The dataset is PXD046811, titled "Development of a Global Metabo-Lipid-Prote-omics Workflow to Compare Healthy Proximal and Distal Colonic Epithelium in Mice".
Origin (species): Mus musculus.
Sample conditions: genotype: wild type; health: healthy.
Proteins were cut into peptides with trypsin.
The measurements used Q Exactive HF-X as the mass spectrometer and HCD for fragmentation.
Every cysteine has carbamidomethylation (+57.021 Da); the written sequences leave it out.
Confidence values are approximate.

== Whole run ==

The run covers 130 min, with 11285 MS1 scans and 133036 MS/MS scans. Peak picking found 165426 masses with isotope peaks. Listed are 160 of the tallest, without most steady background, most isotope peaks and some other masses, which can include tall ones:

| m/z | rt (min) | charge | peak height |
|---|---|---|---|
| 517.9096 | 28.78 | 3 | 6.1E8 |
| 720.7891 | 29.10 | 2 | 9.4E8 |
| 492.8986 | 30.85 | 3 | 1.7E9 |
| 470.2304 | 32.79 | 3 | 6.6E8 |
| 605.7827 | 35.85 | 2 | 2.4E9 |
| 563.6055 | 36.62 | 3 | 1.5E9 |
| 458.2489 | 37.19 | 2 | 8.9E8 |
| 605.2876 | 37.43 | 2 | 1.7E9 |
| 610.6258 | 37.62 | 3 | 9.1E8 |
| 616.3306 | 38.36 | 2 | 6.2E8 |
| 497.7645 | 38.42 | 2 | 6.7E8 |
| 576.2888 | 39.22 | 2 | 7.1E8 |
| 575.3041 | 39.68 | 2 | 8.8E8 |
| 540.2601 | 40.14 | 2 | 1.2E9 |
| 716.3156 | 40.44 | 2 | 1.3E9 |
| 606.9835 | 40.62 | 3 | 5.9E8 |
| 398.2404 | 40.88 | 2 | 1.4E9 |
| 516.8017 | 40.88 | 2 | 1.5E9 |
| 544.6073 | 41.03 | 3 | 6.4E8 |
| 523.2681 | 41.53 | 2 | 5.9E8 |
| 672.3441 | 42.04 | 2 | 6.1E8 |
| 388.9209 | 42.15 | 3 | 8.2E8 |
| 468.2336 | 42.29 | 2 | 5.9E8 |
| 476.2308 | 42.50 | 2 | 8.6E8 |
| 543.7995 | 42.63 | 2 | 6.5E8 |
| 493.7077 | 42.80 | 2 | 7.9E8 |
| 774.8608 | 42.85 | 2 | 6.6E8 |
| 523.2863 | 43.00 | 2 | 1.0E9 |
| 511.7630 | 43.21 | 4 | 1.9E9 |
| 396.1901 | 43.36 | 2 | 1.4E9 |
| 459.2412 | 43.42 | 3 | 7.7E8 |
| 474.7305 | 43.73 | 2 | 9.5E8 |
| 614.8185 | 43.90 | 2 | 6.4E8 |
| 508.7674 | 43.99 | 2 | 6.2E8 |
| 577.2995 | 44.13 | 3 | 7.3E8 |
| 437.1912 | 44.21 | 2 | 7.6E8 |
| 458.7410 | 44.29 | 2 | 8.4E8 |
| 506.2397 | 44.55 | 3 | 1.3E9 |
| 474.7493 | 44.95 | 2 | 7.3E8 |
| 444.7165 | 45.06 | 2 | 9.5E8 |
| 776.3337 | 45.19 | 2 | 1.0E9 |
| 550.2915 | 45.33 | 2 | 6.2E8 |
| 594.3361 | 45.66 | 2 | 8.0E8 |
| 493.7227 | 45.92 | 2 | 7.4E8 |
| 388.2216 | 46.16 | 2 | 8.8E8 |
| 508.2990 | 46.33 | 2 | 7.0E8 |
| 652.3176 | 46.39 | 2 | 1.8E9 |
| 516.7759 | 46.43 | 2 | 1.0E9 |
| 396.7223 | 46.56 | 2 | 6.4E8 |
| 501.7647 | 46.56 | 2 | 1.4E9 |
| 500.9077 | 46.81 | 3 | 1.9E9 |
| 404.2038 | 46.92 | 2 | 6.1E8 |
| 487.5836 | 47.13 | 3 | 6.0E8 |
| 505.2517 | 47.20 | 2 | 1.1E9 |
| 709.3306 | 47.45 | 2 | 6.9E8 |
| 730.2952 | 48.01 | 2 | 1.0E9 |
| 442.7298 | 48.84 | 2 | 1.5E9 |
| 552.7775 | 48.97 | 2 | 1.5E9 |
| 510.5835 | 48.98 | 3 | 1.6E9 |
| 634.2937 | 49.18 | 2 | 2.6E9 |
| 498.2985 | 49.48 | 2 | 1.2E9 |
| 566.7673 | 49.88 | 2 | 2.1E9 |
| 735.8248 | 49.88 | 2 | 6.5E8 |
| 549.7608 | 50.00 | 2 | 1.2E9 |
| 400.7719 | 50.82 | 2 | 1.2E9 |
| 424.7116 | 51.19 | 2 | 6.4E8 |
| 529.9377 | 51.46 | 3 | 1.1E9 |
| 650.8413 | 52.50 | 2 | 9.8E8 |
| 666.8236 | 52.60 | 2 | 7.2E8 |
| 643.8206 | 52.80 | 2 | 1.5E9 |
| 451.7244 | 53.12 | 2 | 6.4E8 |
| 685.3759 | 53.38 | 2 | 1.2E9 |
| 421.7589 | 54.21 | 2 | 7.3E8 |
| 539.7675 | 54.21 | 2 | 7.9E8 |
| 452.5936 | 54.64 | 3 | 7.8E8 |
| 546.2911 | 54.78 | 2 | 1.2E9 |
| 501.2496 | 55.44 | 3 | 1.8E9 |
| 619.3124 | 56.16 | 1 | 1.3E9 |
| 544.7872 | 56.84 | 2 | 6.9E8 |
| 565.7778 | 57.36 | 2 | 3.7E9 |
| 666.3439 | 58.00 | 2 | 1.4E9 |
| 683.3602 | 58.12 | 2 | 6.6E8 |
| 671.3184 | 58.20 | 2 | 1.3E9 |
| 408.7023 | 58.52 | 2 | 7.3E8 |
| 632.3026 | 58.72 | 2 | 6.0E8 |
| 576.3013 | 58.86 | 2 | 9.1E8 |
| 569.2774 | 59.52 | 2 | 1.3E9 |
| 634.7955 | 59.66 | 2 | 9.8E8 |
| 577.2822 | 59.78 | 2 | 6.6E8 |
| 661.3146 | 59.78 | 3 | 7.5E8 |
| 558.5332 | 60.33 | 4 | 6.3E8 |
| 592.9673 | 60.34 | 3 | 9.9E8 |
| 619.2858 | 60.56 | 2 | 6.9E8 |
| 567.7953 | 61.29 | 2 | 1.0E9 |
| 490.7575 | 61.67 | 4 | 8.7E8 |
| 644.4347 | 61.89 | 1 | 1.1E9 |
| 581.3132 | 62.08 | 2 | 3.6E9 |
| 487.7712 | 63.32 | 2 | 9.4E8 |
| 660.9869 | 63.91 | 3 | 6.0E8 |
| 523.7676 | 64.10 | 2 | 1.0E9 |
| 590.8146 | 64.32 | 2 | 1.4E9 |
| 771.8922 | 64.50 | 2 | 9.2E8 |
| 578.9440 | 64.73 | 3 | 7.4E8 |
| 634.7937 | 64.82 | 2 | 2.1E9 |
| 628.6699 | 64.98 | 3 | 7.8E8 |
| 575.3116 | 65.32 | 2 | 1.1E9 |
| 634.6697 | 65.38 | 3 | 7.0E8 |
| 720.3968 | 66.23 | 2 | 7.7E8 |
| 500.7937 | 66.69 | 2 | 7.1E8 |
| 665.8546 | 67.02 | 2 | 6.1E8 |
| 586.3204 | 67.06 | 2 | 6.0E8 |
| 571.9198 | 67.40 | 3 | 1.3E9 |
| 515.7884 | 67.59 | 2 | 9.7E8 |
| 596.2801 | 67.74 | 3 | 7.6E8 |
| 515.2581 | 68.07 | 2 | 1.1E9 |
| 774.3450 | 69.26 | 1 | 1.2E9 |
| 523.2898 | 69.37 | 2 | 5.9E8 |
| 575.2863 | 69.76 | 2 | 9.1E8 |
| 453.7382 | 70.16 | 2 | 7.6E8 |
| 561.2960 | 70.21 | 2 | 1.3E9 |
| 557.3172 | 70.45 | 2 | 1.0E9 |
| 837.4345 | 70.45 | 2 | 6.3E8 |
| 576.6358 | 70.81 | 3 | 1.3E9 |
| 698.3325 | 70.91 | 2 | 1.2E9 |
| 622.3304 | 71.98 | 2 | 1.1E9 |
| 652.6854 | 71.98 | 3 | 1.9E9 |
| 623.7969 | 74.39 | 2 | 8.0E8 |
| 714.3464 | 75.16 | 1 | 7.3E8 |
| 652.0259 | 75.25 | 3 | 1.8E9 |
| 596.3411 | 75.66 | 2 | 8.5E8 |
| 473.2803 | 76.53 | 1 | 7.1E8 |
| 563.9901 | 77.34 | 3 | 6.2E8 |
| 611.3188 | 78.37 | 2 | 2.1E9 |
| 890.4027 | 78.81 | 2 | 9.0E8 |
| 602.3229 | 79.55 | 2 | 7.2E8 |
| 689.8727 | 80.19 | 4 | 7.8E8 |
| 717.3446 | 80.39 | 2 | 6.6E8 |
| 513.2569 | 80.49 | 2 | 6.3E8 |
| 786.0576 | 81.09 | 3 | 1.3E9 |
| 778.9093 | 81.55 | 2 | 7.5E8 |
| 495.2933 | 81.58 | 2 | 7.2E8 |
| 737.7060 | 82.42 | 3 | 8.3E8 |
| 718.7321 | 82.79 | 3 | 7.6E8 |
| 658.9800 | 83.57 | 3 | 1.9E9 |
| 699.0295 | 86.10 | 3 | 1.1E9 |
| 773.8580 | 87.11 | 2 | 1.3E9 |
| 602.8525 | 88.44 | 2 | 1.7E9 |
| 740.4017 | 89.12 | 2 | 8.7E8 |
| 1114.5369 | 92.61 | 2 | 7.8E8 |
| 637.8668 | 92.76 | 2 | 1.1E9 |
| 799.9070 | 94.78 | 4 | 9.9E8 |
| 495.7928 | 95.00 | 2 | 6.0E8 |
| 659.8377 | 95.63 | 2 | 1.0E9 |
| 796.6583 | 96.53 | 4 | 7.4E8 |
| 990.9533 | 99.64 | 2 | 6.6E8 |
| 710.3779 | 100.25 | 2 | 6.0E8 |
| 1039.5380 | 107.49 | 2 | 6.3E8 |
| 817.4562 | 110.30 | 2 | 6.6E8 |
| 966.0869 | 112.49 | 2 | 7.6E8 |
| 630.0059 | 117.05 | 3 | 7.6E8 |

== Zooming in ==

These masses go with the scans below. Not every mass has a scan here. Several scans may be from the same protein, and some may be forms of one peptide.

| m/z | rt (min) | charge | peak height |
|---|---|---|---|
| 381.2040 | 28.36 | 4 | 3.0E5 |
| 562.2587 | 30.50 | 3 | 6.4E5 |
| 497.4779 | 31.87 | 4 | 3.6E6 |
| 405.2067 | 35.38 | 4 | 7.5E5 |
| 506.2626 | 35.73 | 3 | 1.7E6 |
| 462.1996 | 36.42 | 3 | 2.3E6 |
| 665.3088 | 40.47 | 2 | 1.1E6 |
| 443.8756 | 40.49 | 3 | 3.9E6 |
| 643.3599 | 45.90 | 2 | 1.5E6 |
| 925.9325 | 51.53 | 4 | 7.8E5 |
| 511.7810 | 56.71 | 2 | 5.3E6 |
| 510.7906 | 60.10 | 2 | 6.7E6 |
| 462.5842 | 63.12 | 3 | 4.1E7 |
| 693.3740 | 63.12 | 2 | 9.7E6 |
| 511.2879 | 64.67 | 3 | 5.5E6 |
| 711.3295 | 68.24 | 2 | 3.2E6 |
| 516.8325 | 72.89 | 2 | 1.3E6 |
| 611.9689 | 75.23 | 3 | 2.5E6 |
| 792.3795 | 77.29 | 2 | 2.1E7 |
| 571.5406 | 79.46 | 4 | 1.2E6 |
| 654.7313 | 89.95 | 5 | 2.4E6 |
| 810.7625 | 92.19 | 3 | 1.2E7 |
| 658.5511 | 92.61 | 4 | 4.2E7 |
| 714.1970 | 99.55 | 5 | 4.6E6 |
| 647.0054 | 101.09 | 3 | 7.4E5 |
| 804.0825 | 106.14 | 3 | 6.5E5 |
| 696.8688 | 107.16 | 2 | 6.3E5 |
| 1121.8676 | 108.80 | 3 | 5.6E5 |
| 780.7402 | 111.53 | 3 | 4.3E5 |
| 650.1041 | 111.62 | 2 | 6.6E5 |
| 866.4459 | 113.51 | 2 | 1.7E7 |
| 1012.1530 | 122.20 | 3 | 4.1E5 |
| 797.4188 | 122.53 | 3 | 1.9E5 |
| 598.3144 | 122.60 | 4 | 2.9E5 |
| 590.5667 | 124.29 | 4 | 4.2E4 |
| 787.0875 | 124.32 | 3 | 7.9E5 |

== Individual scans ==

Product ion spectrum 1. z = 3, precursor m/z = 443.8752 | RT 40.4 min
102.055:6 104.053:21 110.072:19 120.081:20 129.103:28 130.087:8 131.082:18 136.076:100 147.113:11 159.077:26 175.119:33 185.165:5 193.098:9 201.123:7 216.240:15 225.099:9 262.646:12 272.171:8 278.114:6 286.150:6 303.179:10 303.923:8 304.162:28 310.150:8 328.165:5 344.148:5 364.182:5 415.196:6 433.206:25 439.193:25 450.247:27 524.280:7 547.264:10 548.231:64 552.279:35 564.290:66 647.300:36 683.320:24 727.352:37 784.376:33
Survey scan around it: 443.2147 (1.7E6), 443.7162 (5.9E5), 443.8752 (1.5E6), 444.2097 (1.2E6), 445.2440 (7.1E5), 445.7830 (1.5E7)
What it could be:
1) TAHEIMVDEER 0.99
Protein: Large ribosomal subunit protein uL1m (Mrpl1, Q99N96)
Peak identities: 175.119 y(1), 304.162 y(2), 433.206 y(3), 548.231 y(4), 647.300 y(5), 310.150 b(3), 439.193 b(4), 552.279 b(5), 683.320 b(6), 286.150 y(2)-H2O, 415.196 y(3)-H2O, 524.280 a(5), 344.148 internal-VDE, 102.055 immonium E, 104.053 immonium M, 110.072 immonium H
Likely interfering peptide: TGYNFQR (2+, m/z 443.21): 159.077 b(2), 303.179 y(2), 450.247 y(3), 564.290 y(4), 727.352 y(5), 784.376 y(6)

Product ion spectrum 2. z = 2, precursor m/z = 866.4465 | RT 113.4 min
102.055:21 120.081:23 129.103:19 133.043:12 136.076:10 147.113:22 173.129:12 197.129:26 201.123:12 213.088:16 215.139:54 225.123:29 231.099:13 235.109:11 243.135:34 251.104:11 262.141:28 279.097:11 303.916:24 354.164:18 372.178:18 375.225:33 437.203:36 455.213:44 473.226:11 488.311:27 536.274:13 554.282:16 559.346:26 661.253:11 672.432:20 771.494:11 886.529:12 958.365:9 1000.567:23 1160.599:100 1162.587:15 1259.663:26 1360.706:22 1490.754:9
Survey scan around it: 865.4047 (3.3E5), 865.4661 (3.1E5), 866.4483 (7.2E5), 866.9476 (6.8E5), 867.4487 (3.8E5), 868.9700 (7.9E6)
What it could be:
1) ELETVCNDVLALLDK 0.99
Protein: 14-3-3 protein eta (Ywhah, P68510)
Peak identities: 147.113 y(1), 262.141 y(2), 375.225 y(3), 488.311 y(4), 559.346 y(5), 672.432 y(6), 771.494 y(7), 886.529 y(8), 1000.567 y(9), 1160.599 y(10), 1259.663 y(11), 1360.706 y(12), 243.135 b(2), 372.178 b(3), 473.226 b(4), 129.103 y(1)-H2O, 225.123 b(2)-H2O, 354.164 b(3)-H2O, 455.213 b(4)-H2O, 554.282 b(5)-H2O, 102.055 a(1), 215.139 a(2), 173.129 internal-TV-CO, 201.123 internal-TV, 213.088 internal-ET-H2O, 231.099 internal-ET, 133.043 immonium C(cam)

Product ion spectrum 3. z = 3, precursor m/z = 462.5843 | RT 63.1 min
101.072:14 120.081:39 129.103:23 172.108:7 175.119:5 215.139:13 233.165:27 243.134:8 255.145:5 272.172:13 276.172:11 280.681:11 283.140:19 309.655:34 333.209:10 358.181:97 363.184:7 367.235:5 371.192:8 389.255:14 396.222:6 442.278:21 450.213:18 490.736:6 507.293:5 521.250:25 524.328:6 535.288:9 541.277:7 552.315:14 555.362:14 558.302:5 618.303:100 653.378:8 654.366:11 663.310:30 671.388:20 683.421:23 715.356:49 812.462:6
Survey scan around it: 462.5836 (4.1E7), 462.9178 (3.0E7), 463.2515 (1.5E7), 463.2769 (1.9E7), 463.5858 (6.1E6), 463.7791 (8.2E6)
What it could be:
1) FKLPGQPPASMGR 0.99
Protein: Rab GDP dissociation inhibitor beta (Gdi2, Q61598)
Peak identities: 175.119 y(1), 363.184 y(3), 450.213 y(4), 521.250 y(5), 618.303 y(6), 309.655 y(6)^2, 715.356 y(7), 358.181 y(7)^2, 276.172 b(2), 389.255 b(3), 272.172 b(5)^2, 671.388 b(6), 490.736 y(10)-NH3^2, 653.378 b(6)-H2O, 654.366 b(6)-NH3, 283.140 internal-PGQ, 396.222 internal-LPGQ, 101.072 immonium Q, 120.081 immonium F
Likely interfering peptide: LEQLGIPR (2+, m/z 463.28): 243.134 b(2), 371.192 b(3), 442.278 y(4), 555.362 y(5), 683.421 y(6), 812.462 y(7)

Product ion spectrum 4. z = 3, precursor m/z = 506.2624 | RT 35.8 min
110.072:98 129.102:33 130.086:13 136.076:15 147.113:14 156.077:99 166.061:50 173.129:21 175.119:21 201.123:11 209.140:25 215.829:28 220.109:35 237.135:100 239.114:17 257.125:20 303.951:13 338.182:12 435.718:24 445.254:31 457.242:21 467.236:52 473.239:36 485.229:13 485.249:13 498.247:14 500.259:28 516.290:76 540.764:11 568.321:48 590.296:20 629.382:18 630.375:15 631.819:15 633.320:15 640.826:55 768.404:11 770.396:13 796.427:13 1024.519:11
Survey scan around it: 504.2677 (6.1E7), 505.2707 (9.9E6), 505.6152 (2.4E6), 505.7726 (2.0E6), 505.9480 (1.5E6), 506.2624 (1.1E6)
What it could be:
1) VHTVVDRPQPMTH 0.90
Protein: BAG family molecular chaperone regulator 3 (Bag3, Q9JLV1)
Peak identities: 156.077 y(1), 257.125 y(2), 540.764 y(9)^2, 590.296 y(10)^2, 640.826 y(11)^2, 473.239 y(12)^3, 237.135 b(2), 338.182 b(3), 239.114 y(2)-H2O, 631.819 y(11)-H2O^2, 209.140 a(2), 500.259 p-H2O^3, 173.129 internal-TV-CO, 201.123 internal-TV, 110.072 immonium H

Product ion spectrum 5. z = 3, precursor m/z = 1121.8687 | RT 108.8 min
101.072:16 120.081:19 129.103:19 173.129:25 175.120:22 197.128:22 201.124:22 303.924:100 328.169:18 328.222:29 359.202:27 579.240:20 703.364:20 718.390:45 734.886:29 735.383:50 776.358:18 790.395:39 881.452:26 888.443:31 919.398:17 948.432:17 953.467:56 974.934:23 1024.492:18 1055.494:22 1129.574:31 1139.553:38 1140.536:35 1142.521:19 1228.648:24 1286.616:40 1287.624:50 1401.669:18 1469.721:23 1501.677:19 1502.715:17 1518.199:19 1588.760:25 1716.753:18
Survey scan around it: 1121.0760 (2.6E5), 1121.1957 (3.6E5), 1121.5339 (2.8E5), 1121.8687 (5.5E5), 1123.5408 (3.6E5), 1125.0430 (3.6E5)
What it could be:
1) GDDKYNVGVIEENWQLSQFWYSQDTALR isolated at M+2 0.85
2) none of these 0.15
Protein: EEF1A lysine methyltransferase 1 (Eef1akmt1, Q9CY45)
Peak identities: 175.120 y(1), 703.364 y(6), 790.395 y(7), 953.467 y(8), 1139.553 y(9), 1286.616 y(10), 1501.677 y(12), 579.240 b(5), 948.432 b(9), 1142.521 y(18)-NH3^2, 101.072 immonium Q, 120.081 immonium F, 1287.624 y(10) iso1

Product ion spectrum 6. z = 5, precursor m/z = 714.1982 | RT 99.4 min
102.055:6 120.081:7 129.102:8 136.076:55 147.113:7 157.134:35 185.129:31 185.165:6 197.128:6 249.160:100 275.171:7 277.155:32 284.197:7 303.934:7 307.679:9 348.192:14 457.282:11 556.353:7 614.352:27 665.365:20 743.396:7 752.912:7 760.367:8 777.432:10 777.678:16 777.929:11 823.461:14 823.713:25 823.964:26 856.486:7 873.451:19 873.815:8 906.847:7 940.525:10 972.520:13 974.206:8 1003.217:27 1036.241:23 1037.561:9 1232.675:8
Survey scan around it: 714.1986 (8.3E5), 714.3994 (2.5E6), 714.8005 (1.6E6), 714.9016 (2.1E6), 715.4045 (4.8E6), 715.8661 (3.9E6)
What it could be:
1) YIAIVSTTVETKEPEKEIRPALELLEPIEQK 0.90
Protein: Rab GDP dissociation inhibitor beta (Gdi2, Q61598)
Peak identities: 147.113 y(1), 275.171 y(2), 614.352 y(5), 307.679 y(5)^2, 743.396 y(6), 856.486 y(7), 873.815 y(22)^3, 906.847 y(23)^3, 940.525 y(24)^3, 974.206 y(25)^3, 1003.217 y(26)^3, 1036.241 y(27)^3, 277.155 b(2), 348.192 b(3), 129.102 y(1)-H2O, 249.160 a(2), 157.134 internal-IA-CO, 185.129 internal-IA, 284.197 internal-AIV, 102.055 immonium E, 136.076 immonium Y

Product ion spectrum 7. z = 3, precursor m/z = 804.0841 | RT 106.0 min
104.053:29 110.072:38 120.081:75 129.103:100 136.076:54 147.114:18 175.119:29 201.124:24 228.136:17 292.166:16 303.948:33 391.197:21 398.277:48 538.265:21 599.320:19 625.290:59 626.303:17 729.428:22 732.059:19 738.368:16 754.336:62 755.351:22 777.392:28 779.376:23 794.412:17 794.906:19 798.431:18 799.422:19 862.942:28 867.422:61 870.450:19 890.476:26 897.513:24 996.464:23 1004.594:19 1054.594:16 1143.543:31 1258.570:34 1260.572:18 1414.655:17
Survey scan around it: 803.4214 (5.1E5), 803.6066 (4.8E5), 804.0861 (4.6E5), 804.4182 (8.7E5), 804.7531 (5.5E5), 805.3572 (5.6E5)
What it could be:
1) KVAVPFSPAVGVDFELESFSER 0.99
Protein: Carboxypeptidase E (Cpe, Q00493)
Peak identities: 175.119 y(1), 391.197 y(3), 538.265 y(4), 625.290 y(5), 754.336 y(6), 867.422 y(7), 996.464 y(8), 1143.543 y(9), 1258.570 y(10), 1414.655 y(12), 398.277 b(4), 729.428 b(7), 897.513 b(9), 228.136 internal-AVG, 599.320 internal-PFSPAV, 120.081 immonium F

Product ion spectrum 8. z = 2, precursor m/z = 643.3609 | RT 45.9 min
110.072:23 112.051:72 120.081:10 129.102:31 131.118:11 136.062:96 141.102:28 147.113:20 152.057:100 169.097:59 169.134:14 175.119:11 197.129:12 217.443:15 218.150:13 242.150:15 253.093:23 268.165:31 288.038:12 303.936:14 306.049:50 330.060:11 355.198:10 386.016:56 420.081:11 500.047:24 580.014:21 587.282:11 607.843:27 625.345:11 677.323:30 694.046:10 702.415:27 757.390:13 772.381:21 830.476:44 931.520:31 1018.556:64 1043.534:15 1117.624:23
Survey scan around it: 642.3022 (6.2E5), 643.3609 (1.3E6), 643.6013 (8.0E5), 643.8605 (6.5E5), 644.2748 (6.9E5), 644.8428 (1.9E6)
What it could be:
1) APVSTGAGGGTVLAK 0.99
Protein: Gastrin-releasing peptide (Grp, Q8R1I2)
Peak identities: 147.113 y(1), 218.150 y(2), 702.415 y(8), 830.476 y(10), 931.520 y(11), 1018.556 y(12), 1117.624 y(13), 607.843 y(14)^2, 169.097 b(2), 268.165 b(3), 355.198 b(4), 129.102 y(1)-H2O, 141.102 a(2)

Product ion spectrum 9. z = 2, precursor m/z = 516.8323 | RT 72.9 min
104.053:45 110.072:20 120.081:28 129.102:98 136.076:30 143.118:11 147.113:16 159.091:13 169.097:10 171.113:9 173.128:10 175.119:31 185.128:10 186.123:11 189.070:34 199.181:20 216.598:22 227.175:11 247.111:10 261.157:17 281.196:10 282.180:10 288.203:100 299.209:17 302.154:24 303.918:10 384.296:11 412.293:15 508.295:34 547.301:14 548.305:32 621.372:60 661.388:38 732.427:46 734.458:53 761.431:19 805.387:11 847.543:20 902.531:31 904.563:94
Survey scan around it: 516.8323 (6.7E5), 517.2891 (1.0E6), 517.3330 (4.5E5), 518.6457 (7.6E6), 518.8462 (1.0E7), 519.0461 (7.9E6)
What it could be:
1) KGIILFVSR 0.99
Protein: Small ribosomal subunit protein uS2m (Mrps2, Q924T2)
Peak identities: 175.119 y(1), 621.372 y(5), 734.458 y(6), 847.543 y(7), 904.563 y(8), 186.123 b(2), 299.209 b(3), 412.293 b(4), 169.097 b(2)-NH3, 281.196 b(3)-H2O, 282.180 b(3)-NH3, 384.296 a(4), 120.081 immonium F
Likely interfering peptide: MGLALSSLNK (2+, m/z 517.29): 147.113 y(1), 189.070 b(2), 261.157 y(2), 302.154 b(3), 548.305 y(5), 661.388 y(6), 732.427 y(7), 902.531 y(9)

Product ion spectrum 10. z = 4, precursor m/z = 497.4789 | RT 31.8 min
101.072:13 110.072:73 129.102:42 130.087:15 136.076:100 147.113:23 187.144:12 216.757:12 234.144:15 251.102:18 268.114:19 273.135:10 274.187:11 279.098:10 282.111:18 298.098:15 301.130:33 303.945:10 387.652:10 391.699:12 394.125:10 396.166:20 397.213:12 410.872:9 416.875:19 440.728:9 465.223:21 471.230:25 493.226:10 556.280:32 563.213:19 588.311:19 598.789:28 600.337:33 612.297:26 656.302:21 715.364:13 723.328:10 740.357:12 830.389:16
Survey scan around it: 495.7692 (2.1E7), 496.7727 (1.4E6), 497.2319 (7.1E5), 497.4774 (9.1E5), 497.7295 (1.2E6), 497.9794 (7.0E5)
What it could be:
1) CHAGHLN[+0.9840]GVYHQGGTYSK 0.98
Protein: Fibrinogen gamma chain (Fgg, Q8VCM7)
Peak identities: 147.113 y(1), 234.144 y(2), 397.213 y(3), 612.297 y(6), 740.357 y(7), 598.789 y(11)^2, 656.302 y(12)^2, 298.098 b(2), 563.213 b(5), 282.111 b(5)^2, 396.166 b(7)^2, 129.102 y(1)-H2O, 130.087 y(1)-NH3, 723.328 y(7)-NH3, 387.652 b(7)-NH3^2, 493.226 p-NH3^4, 251.102 internal-YS, 273.135 internal-YH-CO, 301.130 internal-YH, 101.072 immonium Q, 110.072 immonium H, 136.076 immonium Y

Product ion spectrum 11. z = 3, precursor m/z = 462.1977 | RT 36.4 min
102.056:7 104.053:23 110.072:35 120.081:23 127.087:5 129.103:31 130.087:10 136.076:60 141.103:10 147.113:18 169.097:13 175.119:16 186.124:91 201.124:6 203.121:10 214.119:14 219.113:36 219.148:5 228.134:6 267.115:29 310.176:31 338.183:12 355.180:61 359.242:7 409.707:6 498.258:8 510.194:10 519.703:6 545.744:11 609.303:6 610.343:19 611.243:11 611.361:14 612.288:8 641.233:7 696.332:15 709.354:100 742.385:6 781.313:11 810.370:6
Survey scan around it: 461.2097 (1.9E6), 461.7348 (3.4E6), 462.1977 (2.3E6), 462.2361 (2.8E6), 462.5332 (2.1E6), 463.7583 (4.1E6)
What it could be:
1) YMVENHGEDYK 0.90
Protein: Nucleolar protein 16 (Nop16, Q9CPT5)
Peak identities: 147.113 y(1), 310.176 y(2), 545.744 y(9)^2, 129.103 y(1)-H2O, 130.087 y(1)-NH3, 267.115 a(2), 102.056 immonium E, 104.053 immonium M, 110.072 immonium H, 136.076 immonium Y
Likely interfering peptide: HEAGDMMGGHAIR (3+, m/z 461.21): 175.119 y(1), 359.242 y(3), 510.194 b(5), 610.343 y(6), 641.233 b(6)

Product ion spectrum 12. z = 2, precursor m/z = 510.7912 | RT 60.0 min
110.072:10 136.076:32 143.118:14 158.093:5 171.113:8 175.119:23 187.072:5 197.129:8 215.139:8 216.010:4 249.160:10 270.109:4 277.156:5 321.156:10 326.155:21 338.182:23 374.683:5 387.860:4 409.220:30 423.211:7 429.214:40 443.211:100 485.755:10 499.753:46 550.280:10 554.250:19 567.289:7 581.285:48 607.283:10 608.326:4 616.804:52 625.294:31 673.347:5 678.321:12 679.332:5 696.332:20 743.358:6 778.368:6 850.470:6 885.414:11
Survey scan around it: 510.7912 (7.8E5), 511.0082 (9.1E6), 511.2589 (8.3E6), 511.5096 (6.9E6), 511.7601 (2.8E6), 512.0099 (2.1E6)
What it could be:
1) AVELYIQGK 0.45
2) none of these 0.55
Protein: Voltage-dependent calcium channel subunit alpha-2/delta-1 (Cacna2d1, O08532), if the peptide is right
Peak identities: 850.470 y(7), 171.113 b(2), 143.118 a(2), 136.076 immonium Y
Likely interfering peptide: RHEMPPHIYAIADTAYR (4+, m/z 511.01): 175.119 y(1), 338.182 y(2), 409.220 y(3), 423.211 b(3), 554.250 b(4), 625.294 y(5), 696.332 y(6), 885.414 b(7)

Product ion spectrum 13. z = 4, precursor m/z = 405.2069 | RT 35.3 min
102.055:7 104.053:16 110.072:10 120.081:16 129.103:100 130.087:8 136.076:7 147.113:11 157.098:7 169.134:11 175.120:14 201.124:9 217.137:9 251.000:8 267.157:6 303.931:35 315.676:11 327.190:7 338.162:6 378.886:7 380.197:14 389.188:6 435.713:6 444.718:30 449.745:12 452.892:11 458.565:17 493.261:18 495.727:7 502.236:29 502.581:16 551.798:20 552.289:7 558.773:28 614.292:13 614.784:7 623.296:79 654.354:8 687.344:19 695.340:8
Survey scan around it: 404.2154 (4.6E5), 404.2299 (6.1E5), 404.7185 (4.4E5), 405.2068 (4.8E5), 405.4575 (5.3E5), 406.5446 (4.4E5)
What it could be:
1) IMKELDEEGNQRR 0.99
Protein: Rho-associated protein kinase 1 (Rock1, P70335)
Peak identities: 175.120 y(1), 315.676 y(5)^2, 380.197 y(6)^2, 444.718 y(7)^2, 502.236 y(8)^2, 558.773 y(9)^2, 623.296 y(10)^2, 687.344 y(11)^2, 458.565 y(11)^3, 435.713 y(7)-H2O^2, 614.292 y(10)-H2O^2, 614.784 y(10)-NH3^2, 217.137 a(2), 389.188 internal-MKE, 102.055 immonium E, 104.053 immonium M

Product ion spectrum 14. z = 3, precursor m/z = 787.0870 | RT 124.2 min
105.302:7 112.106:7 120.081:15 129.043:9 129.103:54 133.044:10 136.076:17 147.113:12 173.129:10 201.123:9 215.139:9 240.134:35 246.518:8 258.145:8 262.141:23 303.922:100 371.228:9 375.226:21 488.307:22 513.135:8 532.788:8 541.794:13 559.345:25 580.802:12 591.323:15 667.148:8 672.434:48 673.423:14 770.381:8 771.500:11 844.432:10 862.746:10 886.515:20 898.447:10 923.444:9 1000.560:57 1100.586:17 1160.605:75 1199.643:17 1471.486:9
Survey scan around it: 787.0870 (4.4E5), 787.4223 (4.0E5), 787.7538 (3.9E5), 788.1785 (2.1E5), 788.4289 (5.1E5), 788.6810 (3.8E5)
Compared with scan 2, the neutral mass is about 627.36 Da heavier. Recurring here: scan 2's y(3), y(4), y(5), y(6), y(7), y(8), y(9) and y(10). Shifted by that mass: that scan's b(4) to 1100.586 (b(9) here).
What it could be:
1) EKIEKELETVCNDVLALLDK 0.99
Protein: 14-3-3 protein eta (Ywhah, P68510)
Peak identities: 147.113 y(1), 262.141 y(2), 375.226 y(3), 488.307 y(4), 559.345 y(5), 672.434 y(6), 771.500 y(7), 886.515 y(8), 1000.560 y(9), 1160.605 y(10), 580.802 y(10)^2, 258.145 b(2), 371.228 b(3), 1100.586 b(9), 1199.643 b(10), 129.103 y(1)-H2O, 240.134 b(2)-H2O, 541.794 b(9)-H2O^2, 591.323 b(10)-H2O^2, 173.129 internal-TV-CO, 201.123 internal-TV, 133.044 immonium C(cam)

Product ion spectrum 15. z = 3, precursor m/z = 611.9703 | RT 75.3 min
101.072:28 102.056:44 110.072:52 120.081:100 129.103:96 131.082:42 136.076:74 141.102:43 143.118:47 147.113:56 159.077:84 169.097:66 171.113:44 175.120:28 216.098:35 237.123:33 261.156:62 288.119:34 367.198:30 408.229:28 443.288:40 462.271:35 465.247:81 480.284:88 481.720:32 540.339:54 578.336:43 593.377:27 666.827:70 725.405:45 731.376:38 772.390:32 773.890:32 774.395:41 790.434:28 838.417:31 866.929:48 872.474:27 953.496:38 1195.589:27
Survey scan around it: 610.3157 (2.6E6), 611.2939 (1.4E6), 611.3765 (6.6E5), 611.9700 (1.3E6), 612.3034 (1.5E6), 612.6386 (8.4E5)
What it could be:
1) TGETIHGHEFFIGFGGK 0.99
Protein: Ribokinase (Rbks, Q8R1Q9)
Peak identities: 147.113 y(1), 261.156 y(3), 131.082 y(3)^2, 408.229 y(4), 465.247 y(5), 578.336 y(6), 725.405 y(7), 872.474 y(8), 1195.589 y(11), 666.827 y(12)^2, 773.890 y(14)^2, 838.417 y(15)^2, 866.929 y(16)^2, 159.077 b(2), 288.119 b(3), 481.720 b(9)^2, 129.103 y(1)-H2O, 143.118 internal-IG-CO, 171.113 internal-IG, 102.056 immonium E, 110.072 immonium H, 120.081 immonium F, 774.395 y(14)^2 iso1

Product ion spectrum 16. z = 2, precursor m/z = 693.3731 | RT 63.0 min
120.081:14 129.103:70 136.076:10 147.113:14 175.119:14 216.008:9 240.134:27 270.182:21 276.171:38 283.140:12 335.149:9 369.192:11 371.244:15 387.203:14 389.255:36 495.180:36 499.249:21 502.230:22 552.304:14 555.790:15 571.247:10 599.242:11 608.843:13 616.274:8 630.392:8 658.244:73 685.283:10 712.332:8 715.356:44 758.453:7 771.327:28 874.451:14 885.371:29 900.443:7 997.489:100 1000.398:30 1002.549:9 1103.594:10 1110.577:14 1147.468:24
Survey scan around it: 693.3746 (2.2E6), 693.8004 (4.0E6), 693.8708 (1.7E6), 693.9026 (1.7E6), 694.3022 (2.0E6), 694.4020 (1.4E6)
Same neutral mass as scan 3, at another charge and at about the same time. Recurring here: scan 3's b(2), b(3), y(1) and y(7).
What it could be:
1) FKLPGQPPASMGR 0.90
Protein: Rab GDP dissociation inhibitor beta (Gdi2, Q61598)
Peak identities: 175.119 y(1), 715.356 y(7), 900.443 y(9), 997.489 y(10), 499.249 y(10)^2, 1110.577 y(11), 555.790 y(11)^2, 276.171 b(2), 389.255 b(3), 371.244 b(3)-H2O, 283.140 internal-PGQ, 120.081 immonium F

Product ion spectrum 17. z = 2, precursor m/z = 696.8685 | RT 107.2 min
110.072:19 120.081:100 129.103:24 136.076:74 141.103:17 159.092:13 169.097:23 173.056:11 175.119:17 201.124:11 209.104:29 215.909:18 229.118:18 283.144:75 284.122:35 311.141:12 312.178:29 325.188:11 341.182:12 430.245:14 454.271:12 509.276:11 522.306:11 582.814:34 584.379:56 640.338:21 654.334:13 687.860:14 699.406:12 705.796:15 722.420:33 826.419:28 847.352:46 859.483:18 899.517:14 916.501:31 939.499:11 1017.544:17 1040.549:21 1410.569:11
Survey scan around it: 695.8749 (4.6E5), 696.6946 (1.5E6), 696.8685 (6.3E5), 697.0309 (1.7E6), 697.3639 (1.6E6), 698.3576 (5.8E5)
What it could be:
1) IDFTGHSLALYR 0.99
Protein: Rab GDP dissociation inhibitor beta (Gdi2, Q61598)
Peak identities: 175.119 y(1), 522.306 y(4), 722.420 y(6), 859.483 y(7), 430.245 y(7)^2, 916.501 y(8), 1017.544 y(9), 509.276 y(9)^2, 582.814 y(10)^2, 229.118 b(2), 201.124 a(2), 687.860 p-H2O^2, 110.072 immonium H, 120.081 immonium F, 136.076 immonium Y

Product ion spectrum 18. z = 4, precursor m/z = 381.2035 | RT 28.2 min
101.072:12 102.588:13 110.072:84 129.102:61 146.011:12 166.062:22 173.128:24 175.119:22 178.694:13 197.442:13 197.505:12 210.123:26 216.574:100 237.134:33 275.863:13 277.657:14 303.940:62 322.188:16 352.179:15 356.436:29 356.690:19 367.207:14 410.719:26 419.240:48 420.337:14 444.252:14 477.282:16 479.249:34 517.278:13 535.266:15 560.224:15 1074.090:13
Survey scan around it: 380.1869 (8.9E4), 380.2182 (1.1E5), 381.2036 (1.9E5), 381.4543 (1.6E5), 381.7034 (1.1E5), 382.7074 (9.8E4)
What it could be:
1) VHSLQHSGEKPFR 0.99
Protein: Zinc finger protein 652 (Znf652, Q5DU09)
Peak identities: 175.119 y(1), 322.188 y(2), 419.240 y(3), 210.123 y(3)^2, 367.207 y(6)^2, 410.719 y(7)^2, 479.249 y(8)^2, 356.436 y(12)^4, 237.134 b(2), 101.072 immonium Q, 110.072 immonium H, 356.690 y(12)^4 iso1

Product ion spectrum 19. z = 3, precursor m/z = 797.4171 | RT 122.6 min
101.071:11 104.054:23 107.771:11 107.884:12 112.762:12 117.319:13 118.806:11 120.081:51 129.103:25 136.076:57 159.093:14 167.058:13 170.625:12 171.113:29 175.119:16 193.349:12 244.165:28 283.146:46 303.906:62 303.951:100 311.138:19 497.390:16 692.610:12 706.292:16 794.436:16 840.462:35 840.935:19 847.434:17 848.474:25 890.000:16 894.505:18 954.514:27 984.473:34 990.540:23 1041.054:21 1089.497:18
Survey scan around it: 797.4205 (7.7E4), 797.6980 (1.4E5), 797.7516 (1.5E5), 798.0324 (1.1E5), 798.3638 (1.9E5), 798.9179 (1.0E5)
What it could be:
1) FYTAEVVLALDAIHSMGFIHR 0.90
Protein: Rho-associated protein kinase 1 (Rock1, P70335)
Peak identities: 175.119 y(1), 847.434 y(7), 984.473 y(8), 840.462 y(15)^2, 890.000 y(16)^2, 954.514 y(17)^2, 311.138 b(2), 283.146 a(2), 104.054 immonium M, 120.081 immonium F, 136.076 immonium Y

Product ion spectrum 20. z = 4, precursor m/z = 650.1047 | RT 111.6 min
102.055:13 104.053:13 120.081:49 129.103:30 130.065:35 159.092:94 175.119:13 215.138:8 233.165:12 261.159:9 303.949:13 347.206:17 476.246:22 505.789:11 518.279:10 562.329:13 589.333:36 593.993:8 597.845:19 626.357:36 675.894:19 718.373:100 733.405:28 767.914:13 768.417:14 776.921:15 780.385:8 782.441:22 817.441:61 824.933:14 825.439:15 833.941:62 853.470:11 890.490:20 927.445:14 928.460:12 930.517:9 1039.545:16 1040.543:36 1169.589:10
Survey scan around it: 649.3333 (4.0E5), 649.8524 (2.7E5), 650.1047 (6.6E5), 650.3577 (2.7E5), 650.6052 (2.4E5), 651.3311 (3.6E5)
What it could be:
1) SRKPGLEELLAGVDSNLVELEATR isolated at M+1 0.99
Protein: E3 ubiquitin-protein ligase TRIM56 (Trim56, A0A0R4J0Q6)
Peak identities: 175.119 y(1), 347.206 y(3), 476.246 y(4), 589.333 y(5), 718.373 y(6), 817.441 y(7), 930.517 y(8), 505.789 b(9)^2, 562.329 b(10)^2, 597.845 b(11)^2, 626.357 b(12)^2, 675.894 b(13)^2, 733.405 b(14)^2, 776.921 b(15)^2, 518.279 b(15)^3, 833.941 b(16)^2, 890.490 b(17)^2, 593.993 b(17)^3, 767.914 b(15)-H2O^2, 768.417 b(15)-NH3^2, 824.933 b(16)-H2O^2, 825.439 b(16)-NH3^2, 102.055 immonium E

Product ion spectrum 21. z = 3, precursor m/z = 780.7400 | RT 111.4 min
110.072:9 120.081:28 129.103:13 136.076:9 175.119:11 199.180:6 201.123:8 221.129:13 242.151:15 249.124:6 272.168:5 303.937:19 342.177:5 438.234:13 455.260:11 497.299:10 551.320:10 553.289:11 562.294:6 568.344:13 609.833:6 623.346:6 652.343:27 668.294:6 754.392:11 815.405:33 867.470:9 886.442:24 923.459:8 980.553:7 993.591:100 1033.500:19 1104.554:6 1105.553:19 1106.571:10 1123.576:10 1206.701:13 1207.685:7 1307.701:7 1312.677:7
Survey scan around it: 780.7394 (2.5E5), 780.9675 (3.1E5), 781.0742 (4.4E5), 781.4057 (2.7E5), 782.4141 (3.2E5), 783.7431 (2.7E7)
What it could be:
1) ILAHFPEDLSLAFAYGSAVYR 0.90
Protein: Phosphatidate cytidylyltransferase, mitochondrial (Tamm41, Q3TUH1)
Peak identities: 175.119 y(1), 652.343 y(6), 815.405 y(7), 886.442 y(8), 1033.500 y(9), 1104.554 y(10), 923.459 b(8), 1123.576 b(10), 562.294 b(10)^2, 1307.701 b(12), 553.289 b(10)-H2O^2, 609.833 b(11)-H2O^2, 754.392 b(14)-H2O^2, 199.180 a(2), 201.123 internal-LS, 110.072 immonium H, 120.081 immonium F, 136.076 immonium Y
Likely interfering peptide: GALINVPPPFLGLPR (2+, m/z 780.96): 242.151 b(3), 568.344 b(6), 993.591 y(9), 1206.701 y(11)

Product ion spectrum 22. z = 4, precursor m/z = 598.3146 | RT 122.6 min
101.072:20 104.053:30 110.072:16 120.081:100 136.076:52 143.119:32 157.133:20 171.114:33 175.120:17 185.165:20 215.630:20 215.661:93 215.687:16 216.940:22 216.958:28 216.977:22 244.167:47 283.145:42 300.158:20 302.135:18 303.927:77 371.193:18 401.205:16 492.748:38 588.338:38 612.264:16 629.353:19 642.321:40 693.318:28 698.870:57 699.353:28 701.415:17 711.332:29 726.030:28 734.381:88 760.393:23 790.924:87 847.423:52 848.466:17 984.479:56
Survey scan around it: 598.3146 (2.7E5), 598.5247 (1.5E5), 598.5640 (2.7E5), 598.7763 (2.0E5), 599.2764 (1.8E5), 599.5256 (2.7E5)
Same neutral mass as scan 19, in a different charge state and at about the same time. Recurring here: scan 19's y(1), y(7) and y(8).
What it could be:
1) FYTAEVVLALDAIHSMGFIHR 0.99
Protein: Rho-associated protein kinase 1 (Rock1, P70335)
Peak identities: 175.120 y(1), 629.353 y(5), 760.393 y(6), 847.423 y(7), 283.145 y(7)^3, 984.479 y(8), 492.748 y(8)^2, 642.321 y(11)^2, 698.870 y(12)^2, 734.381 y(13)^2, 790.924 y(14)^2, 612.264 b(5), 711.332 b(6), 693.318 b(6)-H2O, 300.158 internal-AEV, 302.135 internal-TAE, 371.193 internal-ALDA, 401.205 internal-TAEV, 104.053 immonium M, 110.072 immonium H, 120.081 immonium F, 136.076 immonium Y

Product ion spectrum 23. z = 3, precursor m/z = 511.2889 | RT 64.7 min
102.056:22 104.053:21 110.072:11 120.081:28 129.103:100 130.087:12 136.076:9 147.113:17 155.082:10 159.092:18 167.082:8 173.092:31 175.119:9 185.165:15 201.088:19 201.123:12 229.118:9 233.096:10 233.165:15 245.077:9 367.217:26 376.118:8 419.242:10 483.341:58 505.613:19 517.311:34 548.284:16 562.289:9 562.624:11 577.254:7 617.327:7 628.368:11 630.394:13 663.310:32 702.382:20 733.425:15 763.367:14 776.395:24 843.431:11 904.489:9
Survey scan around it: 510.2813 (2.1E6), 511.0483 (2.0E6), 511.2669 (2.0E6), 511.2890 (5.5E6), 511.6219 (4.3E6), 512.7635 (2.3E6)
What it could be:
1) KGLTEVKIDEFPR 0.99
Protein: Acetyl-CoA acetyltransferase, cytosolic (Acat2, Q8CAY6)
Peak identities: 175.119 y(1), 419.242 y(3), 548.284 y(4), 663.310 y(5), 776.395 y(6), 904.489 y(7), 617.327 y(10)^2, 702.382 y(12)^2, 628.368 b(6), 505.613 p-NH3^3, 102.056 immonium E, 120.081 immonium F

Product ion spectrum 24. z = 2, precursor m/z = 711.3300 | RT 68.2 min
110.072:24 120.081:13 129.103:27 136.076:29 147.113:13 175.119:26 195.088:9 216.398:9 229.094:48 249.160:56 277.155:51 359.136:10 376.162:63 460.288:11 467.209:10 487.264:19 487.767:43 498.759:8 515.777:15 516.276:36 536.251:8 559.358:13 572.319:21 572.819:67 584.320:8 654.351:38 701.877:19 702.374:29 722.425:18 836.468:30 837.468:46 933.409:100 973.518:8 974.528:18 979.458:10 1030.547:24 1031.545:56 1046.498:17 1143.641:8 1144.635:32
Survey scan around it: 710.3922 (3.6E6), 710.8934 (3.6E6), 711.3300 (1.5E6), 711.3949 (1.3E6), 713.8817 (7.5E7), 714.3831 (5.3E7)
What it could be:
1) NNFLPNADMETR 0.90
Protein: Ubiquitin carboxyl-terminal hydrolase 9X (Usp9x, P70398)
Peak identities: 175.119 y(1), 536.251 y(4), 933.409 y(8), 467.209 y(8)^2, 1046.498 y(9), 229.094 b(2), 376.162 b(3), 359.136 b(3)-NH3, 120.081 immonium F
Likely interfering peptide: LYLGHNYVTAIR (2+, m/z 710.39): 277.155 b(2), 460.288 y(4), 559.358 y(5), 584.320 b(5), 722.425 y(6), 836.468 y(7), 973.518 y(8), 1030.547 y(9)

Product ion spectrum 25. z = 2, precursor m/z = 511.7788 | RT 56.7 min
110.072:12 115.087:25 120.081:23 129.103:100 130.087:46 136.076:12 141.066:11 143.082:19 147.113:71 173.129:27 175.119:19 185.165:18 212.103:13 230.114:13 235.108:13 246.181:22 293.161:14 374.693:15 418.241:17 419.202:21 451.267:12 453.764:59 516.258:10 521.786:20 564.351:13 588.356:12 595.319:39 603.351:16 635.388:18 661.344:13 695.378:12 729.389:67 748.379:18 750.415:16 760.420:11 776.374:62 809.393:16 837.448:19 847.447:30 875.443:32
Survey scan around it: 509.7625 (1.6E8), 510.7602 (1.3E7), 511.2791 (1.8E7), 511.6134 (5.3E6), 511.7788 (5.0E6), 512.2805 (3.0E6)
What it could be: not identified
A peptide near this m/z would explain some peaks: DFRPPYVK (2+, m/z 511.28): 147.113 y(1), 246.181 y(2), 419.202 b(3), 516.258 b(4), 603.351 y(5), 776.374 b(6), 875.443 b(7)

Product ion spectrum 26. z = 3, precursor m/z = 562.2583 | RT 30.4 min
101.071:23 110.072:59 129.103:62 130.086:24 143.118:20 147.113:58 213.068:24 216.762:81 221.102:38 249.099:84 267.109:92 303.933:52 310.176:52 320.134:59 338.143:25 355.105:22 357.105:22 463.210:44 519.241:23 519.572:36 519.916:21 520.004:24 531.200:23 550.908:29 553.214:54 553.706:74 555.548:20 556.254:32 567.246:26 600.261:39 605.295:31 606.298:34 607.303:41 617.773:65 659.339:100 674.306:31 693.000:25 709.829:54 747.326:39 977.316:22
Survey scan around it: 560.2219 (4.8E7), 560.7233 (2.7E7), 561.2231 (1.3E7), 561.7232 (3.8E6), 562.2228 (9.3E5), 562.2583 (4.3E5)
What it could be:
1) EHAITNSGQFHCQR 0.99
Protein: Nck-associated protein 1-like (Nckap1l, Q8K1X4)
Peak identities: 463.210 y(3), 600.261 y(4), 747.326 y(5), 567.246 y(9)^2, 617.773 y(10)^2, 674.306 y(11)^2, 709.829 y(12)^2, 519.241 y(13)^3, 267.109 b(2), 338.143 b(3), 249.099 b(2)-H2O, 320.134 b(3)-H2O, 556.254 p-H2O^3, 101.071 immonium Q, 110.072 immonium H, 519.572 y(13)^3 iso1

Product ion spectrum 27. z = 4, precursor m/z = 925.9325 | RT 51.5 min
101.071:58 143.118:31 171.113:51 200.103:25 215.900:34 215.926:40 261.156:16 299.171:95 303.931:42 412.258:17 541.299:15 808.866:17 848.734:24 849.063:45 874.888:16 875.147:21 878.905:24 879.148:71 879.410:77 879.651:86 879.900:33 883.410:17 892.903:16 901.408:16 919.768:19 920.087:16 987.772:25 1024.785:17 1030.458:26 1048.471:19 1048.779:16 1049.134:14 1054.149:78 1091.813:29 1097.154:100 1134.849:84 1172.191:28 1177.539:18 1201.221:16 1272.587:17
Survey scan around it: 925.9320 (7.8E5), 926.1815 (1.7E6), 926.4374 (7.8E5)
What it could be:
1) VAQLEAQCQEPCKDSVQIHDTTGKDCQEIANK 0.90
Protein: Fibrinogen gamma chain (Fgg, Q8VCM7)
Peak identities: 261.156 y(2), 808.866 y(14)^2, 1272.587 y(22)^2, 848.734 y(22)^3, 987.772 y(25)^3, 1030.458 y(26)^3, 1054.149 y(27)^3, 1097.154 y(28)^3, 1134.849 y(29)^3, 1177.539 y(30)^3, 1201.221 y(31)^3, 171.113 b(2), 299.171 b(3), 412.258 b(4), 541.299 b(5), 883.410 b(8)-NH3, 143.118 a(2), 200.103 internal-AQ, 101.071 immonium Q, 849.063 y(22)^3 iso1

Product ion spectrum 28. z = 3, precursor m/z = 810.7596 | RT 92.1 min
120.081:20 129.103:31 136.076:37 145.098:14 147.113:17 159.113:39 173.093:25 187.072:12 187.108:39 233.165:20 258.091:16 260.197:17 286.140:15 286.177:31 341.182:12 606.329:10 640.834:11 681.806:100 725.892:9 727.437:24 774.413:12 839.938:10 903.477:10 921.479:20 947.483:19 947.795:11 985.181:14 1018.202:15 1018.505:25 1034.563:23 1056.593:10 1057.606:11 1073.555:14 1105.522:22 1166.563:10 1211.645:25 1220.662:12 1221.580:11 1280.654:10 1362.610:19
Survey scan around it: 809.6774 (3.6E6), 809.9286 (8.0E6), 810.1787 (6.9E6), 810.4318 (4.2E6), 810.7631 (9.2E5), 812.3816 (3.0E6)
What it could be:
1) TAIGSFNGALSTVPVHEMGTTVIK 0.60
2) none of these 0.40
Protein: Acetyl-CoA acetyltransferase, cytosolic (Acat2, Q8CAY6), if the peptide is right
Peak identities: 147.113 y(1), 260.197 y(2), 1211.645 y(11), 606.329 y(11)^2, 173.093 b(2), 286.177 b(3), 129.103 y(1)-H2O, 145.098 a(2), 120.081 immonium F

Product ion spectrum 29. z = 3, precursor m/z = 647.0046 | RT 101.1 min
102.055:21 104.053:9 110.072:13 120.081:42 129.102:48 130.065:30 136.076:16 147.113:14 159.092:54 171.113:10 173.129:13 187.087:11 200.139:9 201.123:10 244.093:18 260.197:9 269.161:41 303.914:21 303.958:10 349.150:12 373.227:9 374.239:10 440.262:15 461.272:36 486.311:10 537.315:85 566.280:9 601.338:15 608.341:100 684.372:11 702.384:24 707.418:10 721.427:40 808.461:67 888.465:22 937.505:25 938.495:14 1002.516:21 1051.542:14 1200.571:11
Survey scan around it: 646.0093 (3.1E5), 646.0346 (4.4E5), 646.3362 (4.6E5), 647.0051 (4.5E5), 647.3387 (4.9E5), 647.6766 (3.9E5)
What it could be:
1) KLMLDTWNESIFSNIK 0.99
Protein: Cullin-5 (Cul5, Q9D5V5)
Peak identities: 147.113 y(1), 260.197 y(2), 374.239 y(3), 461.272 y(4), 608.341 y(5), 721.427 y(6), 808.461 y(7), 937.505 y(8), 1051.542 y(9), 373.227 b(3), 486.311 b(4), 601.338 b(5), 702.384 b(6), 888.465 b(7), 1002.516 b(8), 566.280 b(9)^2, 129.102 y(1)-H2O, 684.372 b(6)-H2O, 1200.571 b(10)-H2O, 173.129 internal-SI-CO, 201.123 internal-SI, 244.093 internal-NE, 349.150 internal-FSN, 102.055 immonium E, 104.053 immonium M, 120.081 immonium F, 159.092 immonium W

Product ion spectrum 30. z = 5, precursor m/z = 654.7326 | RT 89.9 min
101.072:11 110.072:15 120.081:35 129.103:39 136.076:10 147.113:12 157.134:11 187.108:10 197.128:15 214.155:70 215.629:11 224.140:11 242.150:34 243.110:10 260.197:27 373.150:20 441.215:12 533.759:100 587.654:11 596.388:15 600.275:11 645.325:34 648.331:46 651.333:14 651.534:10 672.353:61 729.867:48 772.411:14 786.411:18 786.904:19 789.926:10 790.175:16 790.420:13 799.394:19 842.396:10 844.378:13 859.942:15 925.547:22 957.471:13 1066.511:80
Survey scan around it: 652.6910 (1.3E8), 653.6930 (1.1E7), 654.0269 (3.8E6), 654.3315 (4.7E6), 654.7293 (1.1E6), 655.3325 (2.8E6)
What it could be:
1) RVEELGDLAQAHIQHLSEAAGEDDHFLIR 0.60
2) none of these 0.40
Protein: RAB7A-interacting MON1-CCZ1 complex subunit 1 (Rimoc1, Q8BR90), if the peptide is right
Peak identities: 799.394 b(7), 772.411 b(14)-NH3^2, 651.333 p-NH3^5, 101.072 immonium Q, 110.072 immonium H, 120.081 immonium F, 651.534 p-NH3^5 iso1

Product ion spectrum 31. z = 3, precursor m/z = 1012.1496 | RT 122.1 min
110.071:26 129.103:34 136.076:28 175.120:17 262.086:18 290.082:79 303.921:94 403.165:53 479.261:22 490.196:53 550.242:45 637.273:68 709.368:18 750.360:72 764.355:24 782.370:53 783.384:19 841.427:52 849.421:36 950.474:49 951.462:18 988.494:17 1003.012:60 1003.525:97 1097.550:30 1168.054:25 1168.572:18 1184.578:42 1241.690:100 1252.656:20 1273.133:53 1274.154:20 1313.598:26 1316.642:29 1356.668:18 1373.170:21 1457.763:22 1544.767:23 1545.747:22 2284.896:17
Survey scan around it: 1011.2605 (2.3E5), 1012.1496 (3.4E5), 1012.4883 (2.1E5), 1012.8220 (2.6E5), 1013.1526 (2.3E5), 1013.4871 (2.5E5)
What it could be:
1) CELSPISASHPVQALMESFTVLSGCASR 0.90
Protein: Transforming growth factor beta receptor type 3 (Tgfbr3, O88393)
Peak identities: 175.120 y(1), 550.242 y(5), 637.273 y(6), 750.360 y(7), 849.421 y(8), 950.474 y(9), 1097.550 y(10), 1184.578 y(11), 1313.598 y(12), 1168.054 y(22)^2, 1273.133 y(24)^2, 1316.642 y(25)^2, 1373.170 y(26)^2, 290.082 b(2), 403.165 b(3), 490.196 b(4), 262.086 a(2), 110.071 immonium H

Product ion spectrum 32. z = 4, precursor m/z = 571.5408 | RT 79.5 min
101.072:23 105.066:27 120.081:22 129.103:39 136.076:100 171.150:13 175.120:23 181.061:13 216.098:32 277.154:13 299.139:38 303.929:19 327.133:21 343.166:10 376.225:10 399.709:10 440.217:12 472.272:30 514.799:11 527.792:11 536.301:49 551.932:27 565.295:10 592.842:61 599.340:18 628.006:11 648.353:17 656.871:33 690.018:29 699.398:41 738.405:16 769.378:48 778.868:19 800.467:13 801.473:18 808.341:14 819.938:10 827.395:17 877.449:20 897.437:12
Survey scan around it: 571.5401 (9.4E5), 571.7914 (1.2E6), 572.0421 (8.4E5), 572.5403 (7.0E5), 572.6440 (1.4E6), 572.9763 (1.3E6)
What it could be:
1) SQADKDYYQLQAVLEAERR 0.99
Protein: Rho-associated protein kinase 1 (Rock1, P70335)
Peak identities: 175.120 y(1), 472.272 y(8)^2, 536.301 y(9)^2, 592.842 y(10)^2, 656.871 y(11)^2, 738.405 y(12)^2, 819.938 y(13)^2, 877.449 y(14)^2, 628.006 y(15)^3, 690.018 y(17)^3, 216.098 b(2), 808.341 b(7), 527.792 y(9)-NH3^2, 648.353 y(11)-NH3^2, 299.139 internal-YY-CO, 327.133 internal-YY, 101.072 immonium Q, 136.076 immonium Y

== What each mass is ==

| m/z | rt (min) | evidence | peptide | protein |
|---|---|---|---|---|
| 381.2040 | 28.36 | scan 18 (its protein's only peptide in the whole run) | VHSLQHSGEKPFR | Znf652 (rests on one peptide) |
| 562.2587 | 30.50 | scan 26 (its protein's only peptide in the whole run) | EHAITNSGQFHCQR | Nckap1l (rests on one peptide) |
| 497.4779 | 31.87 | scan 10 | CHAGHLN[+0.9840]GVYHQGGTYSK | Fgg |
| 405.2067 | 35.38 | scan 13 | IMKELDEEGNQRR | Rock1 |
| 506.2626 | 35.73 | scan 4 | VHTVVDRPQPMTH | Bag3 |
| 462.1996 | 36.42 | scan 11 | YMVENHGEDYK | Nop16 |
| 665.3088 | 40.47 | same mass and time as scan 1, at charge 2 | TAHEIMVDEER | Mrpl1 |
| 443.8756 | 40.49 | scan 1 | TAHEIMVDEER | Mrpl1 |
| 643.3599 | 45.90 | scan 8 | APVSTGAGGGTVLAK | Grp |
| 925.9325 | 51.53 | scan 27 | VAQLEAQCQEPCKDSVQIHDTTGKDCQEIANK | Fgg |
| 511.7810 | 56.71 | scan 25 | unknown | - |
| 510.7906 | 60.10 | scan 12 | AVELYIQGK (only a guess) | Cacna2d1, if the peptide is right |
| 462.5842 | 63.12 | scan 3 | FKLPGQPPASMGR | Gdi2 |
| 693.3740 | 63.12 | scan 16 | FKLPGQPPASMGR | Gdi2 |
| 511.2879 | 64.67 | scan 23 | KGLTEVKIDEFPR | Acat2 |
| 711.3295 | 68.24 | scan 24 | NNFLPNADMETR | Usp9x |
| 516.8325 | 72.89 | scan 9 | KGIILFVSR | Mrps2 |
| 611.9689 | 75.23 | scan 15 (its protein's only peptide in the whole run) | TGETIHGHEFFIGFGGK | Rbks (rests on one peptide) |
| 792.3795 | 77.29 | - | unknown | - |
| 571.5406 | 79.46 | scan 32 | SQADKDYYQLQAVLEAERR | Rock1 |
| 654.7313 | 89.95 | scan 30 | RVEELGDLAQAHIQHLSEAAGEDDHFLIR (uncertain) | Rimoc1, if the peptide is right |
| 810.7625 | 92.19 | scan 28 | TAIGSFNGALSTVPVHEMGTTVIK (uncertain) | Acat2, if the peptide is right |
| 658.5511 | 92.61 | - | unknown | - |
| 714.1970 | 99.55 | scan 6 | YIAIVSTTVETKEPEKEIRPALELLEPIEQK | Gdi2 |
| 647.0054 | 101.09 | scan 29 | KLMLDTWNESIFSNIK | Cul5 |
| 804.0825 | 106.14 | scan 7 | KVAVPFSPAVGVDFELESFSER | Cpe |
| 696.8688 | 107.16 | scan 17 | IDFTGHSLALYR | Gdi2 |
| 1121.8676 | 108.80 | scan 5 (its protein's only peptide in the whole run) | GDDKYNVGVIEENWQLSQFWYSQDTALR isolated at M+2 | Eef1akmt1 (rests on one peptide) |
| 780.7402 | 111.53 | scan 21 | ILAHFPEDLSLAFAYGSAVYR | Tamm41 |
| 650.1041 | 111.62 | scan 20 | SRKPGLEELLAGVDSNLVELEATR isolated at M+1 | Trim56 |
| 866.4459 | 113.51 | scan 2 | ELETVCNDVLALLDK | Ywhah |
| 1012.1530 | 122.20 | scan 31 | CELSPISASHPVQALMESFTVLSGCASR | Tgfbr3 |
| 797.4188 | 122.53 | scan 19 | FYTAEVVLALDAIHSMGFIHR | Rock1 |
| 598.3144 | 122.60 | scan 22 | FYTAEVVLALDAIHSMGFIHR | Rock1 |
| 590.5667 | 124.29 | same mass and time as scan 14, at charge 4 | EKIEKELETVCNDVLALLDK | Ywhah |
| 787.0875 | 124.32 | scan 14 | EKIEKELETVCNDVLALLDK | Ywhah |

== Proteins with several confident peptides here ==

- Scans 2 and 14: 2 peptides of 14-3-3 protein eta (Ywhah, P68510). These scans cover residues 87-106 of its 246 residues.
- Scans 3, 6, 16 and 17: 3 peptides of Rab GDP dissociation inhibitor beta (Gdi2, Q61598). These scans cover residues 56-68, 182-193 and 349-379 of its 445 residues.
- Scans 10 and 27: 2 peptides of Fibrinogen gamma chain (Fgg, Q8VCM7). These scans cover residues 153-184 and 364-381 of its 436 residues.
- Scans 13, 19, 22 and 32: 3 peptides of Rho-associated protein kinase 1 (Rock1, P70335). These scans cover residues 177-197, 463-475 and 597-615 of its 1354 residues.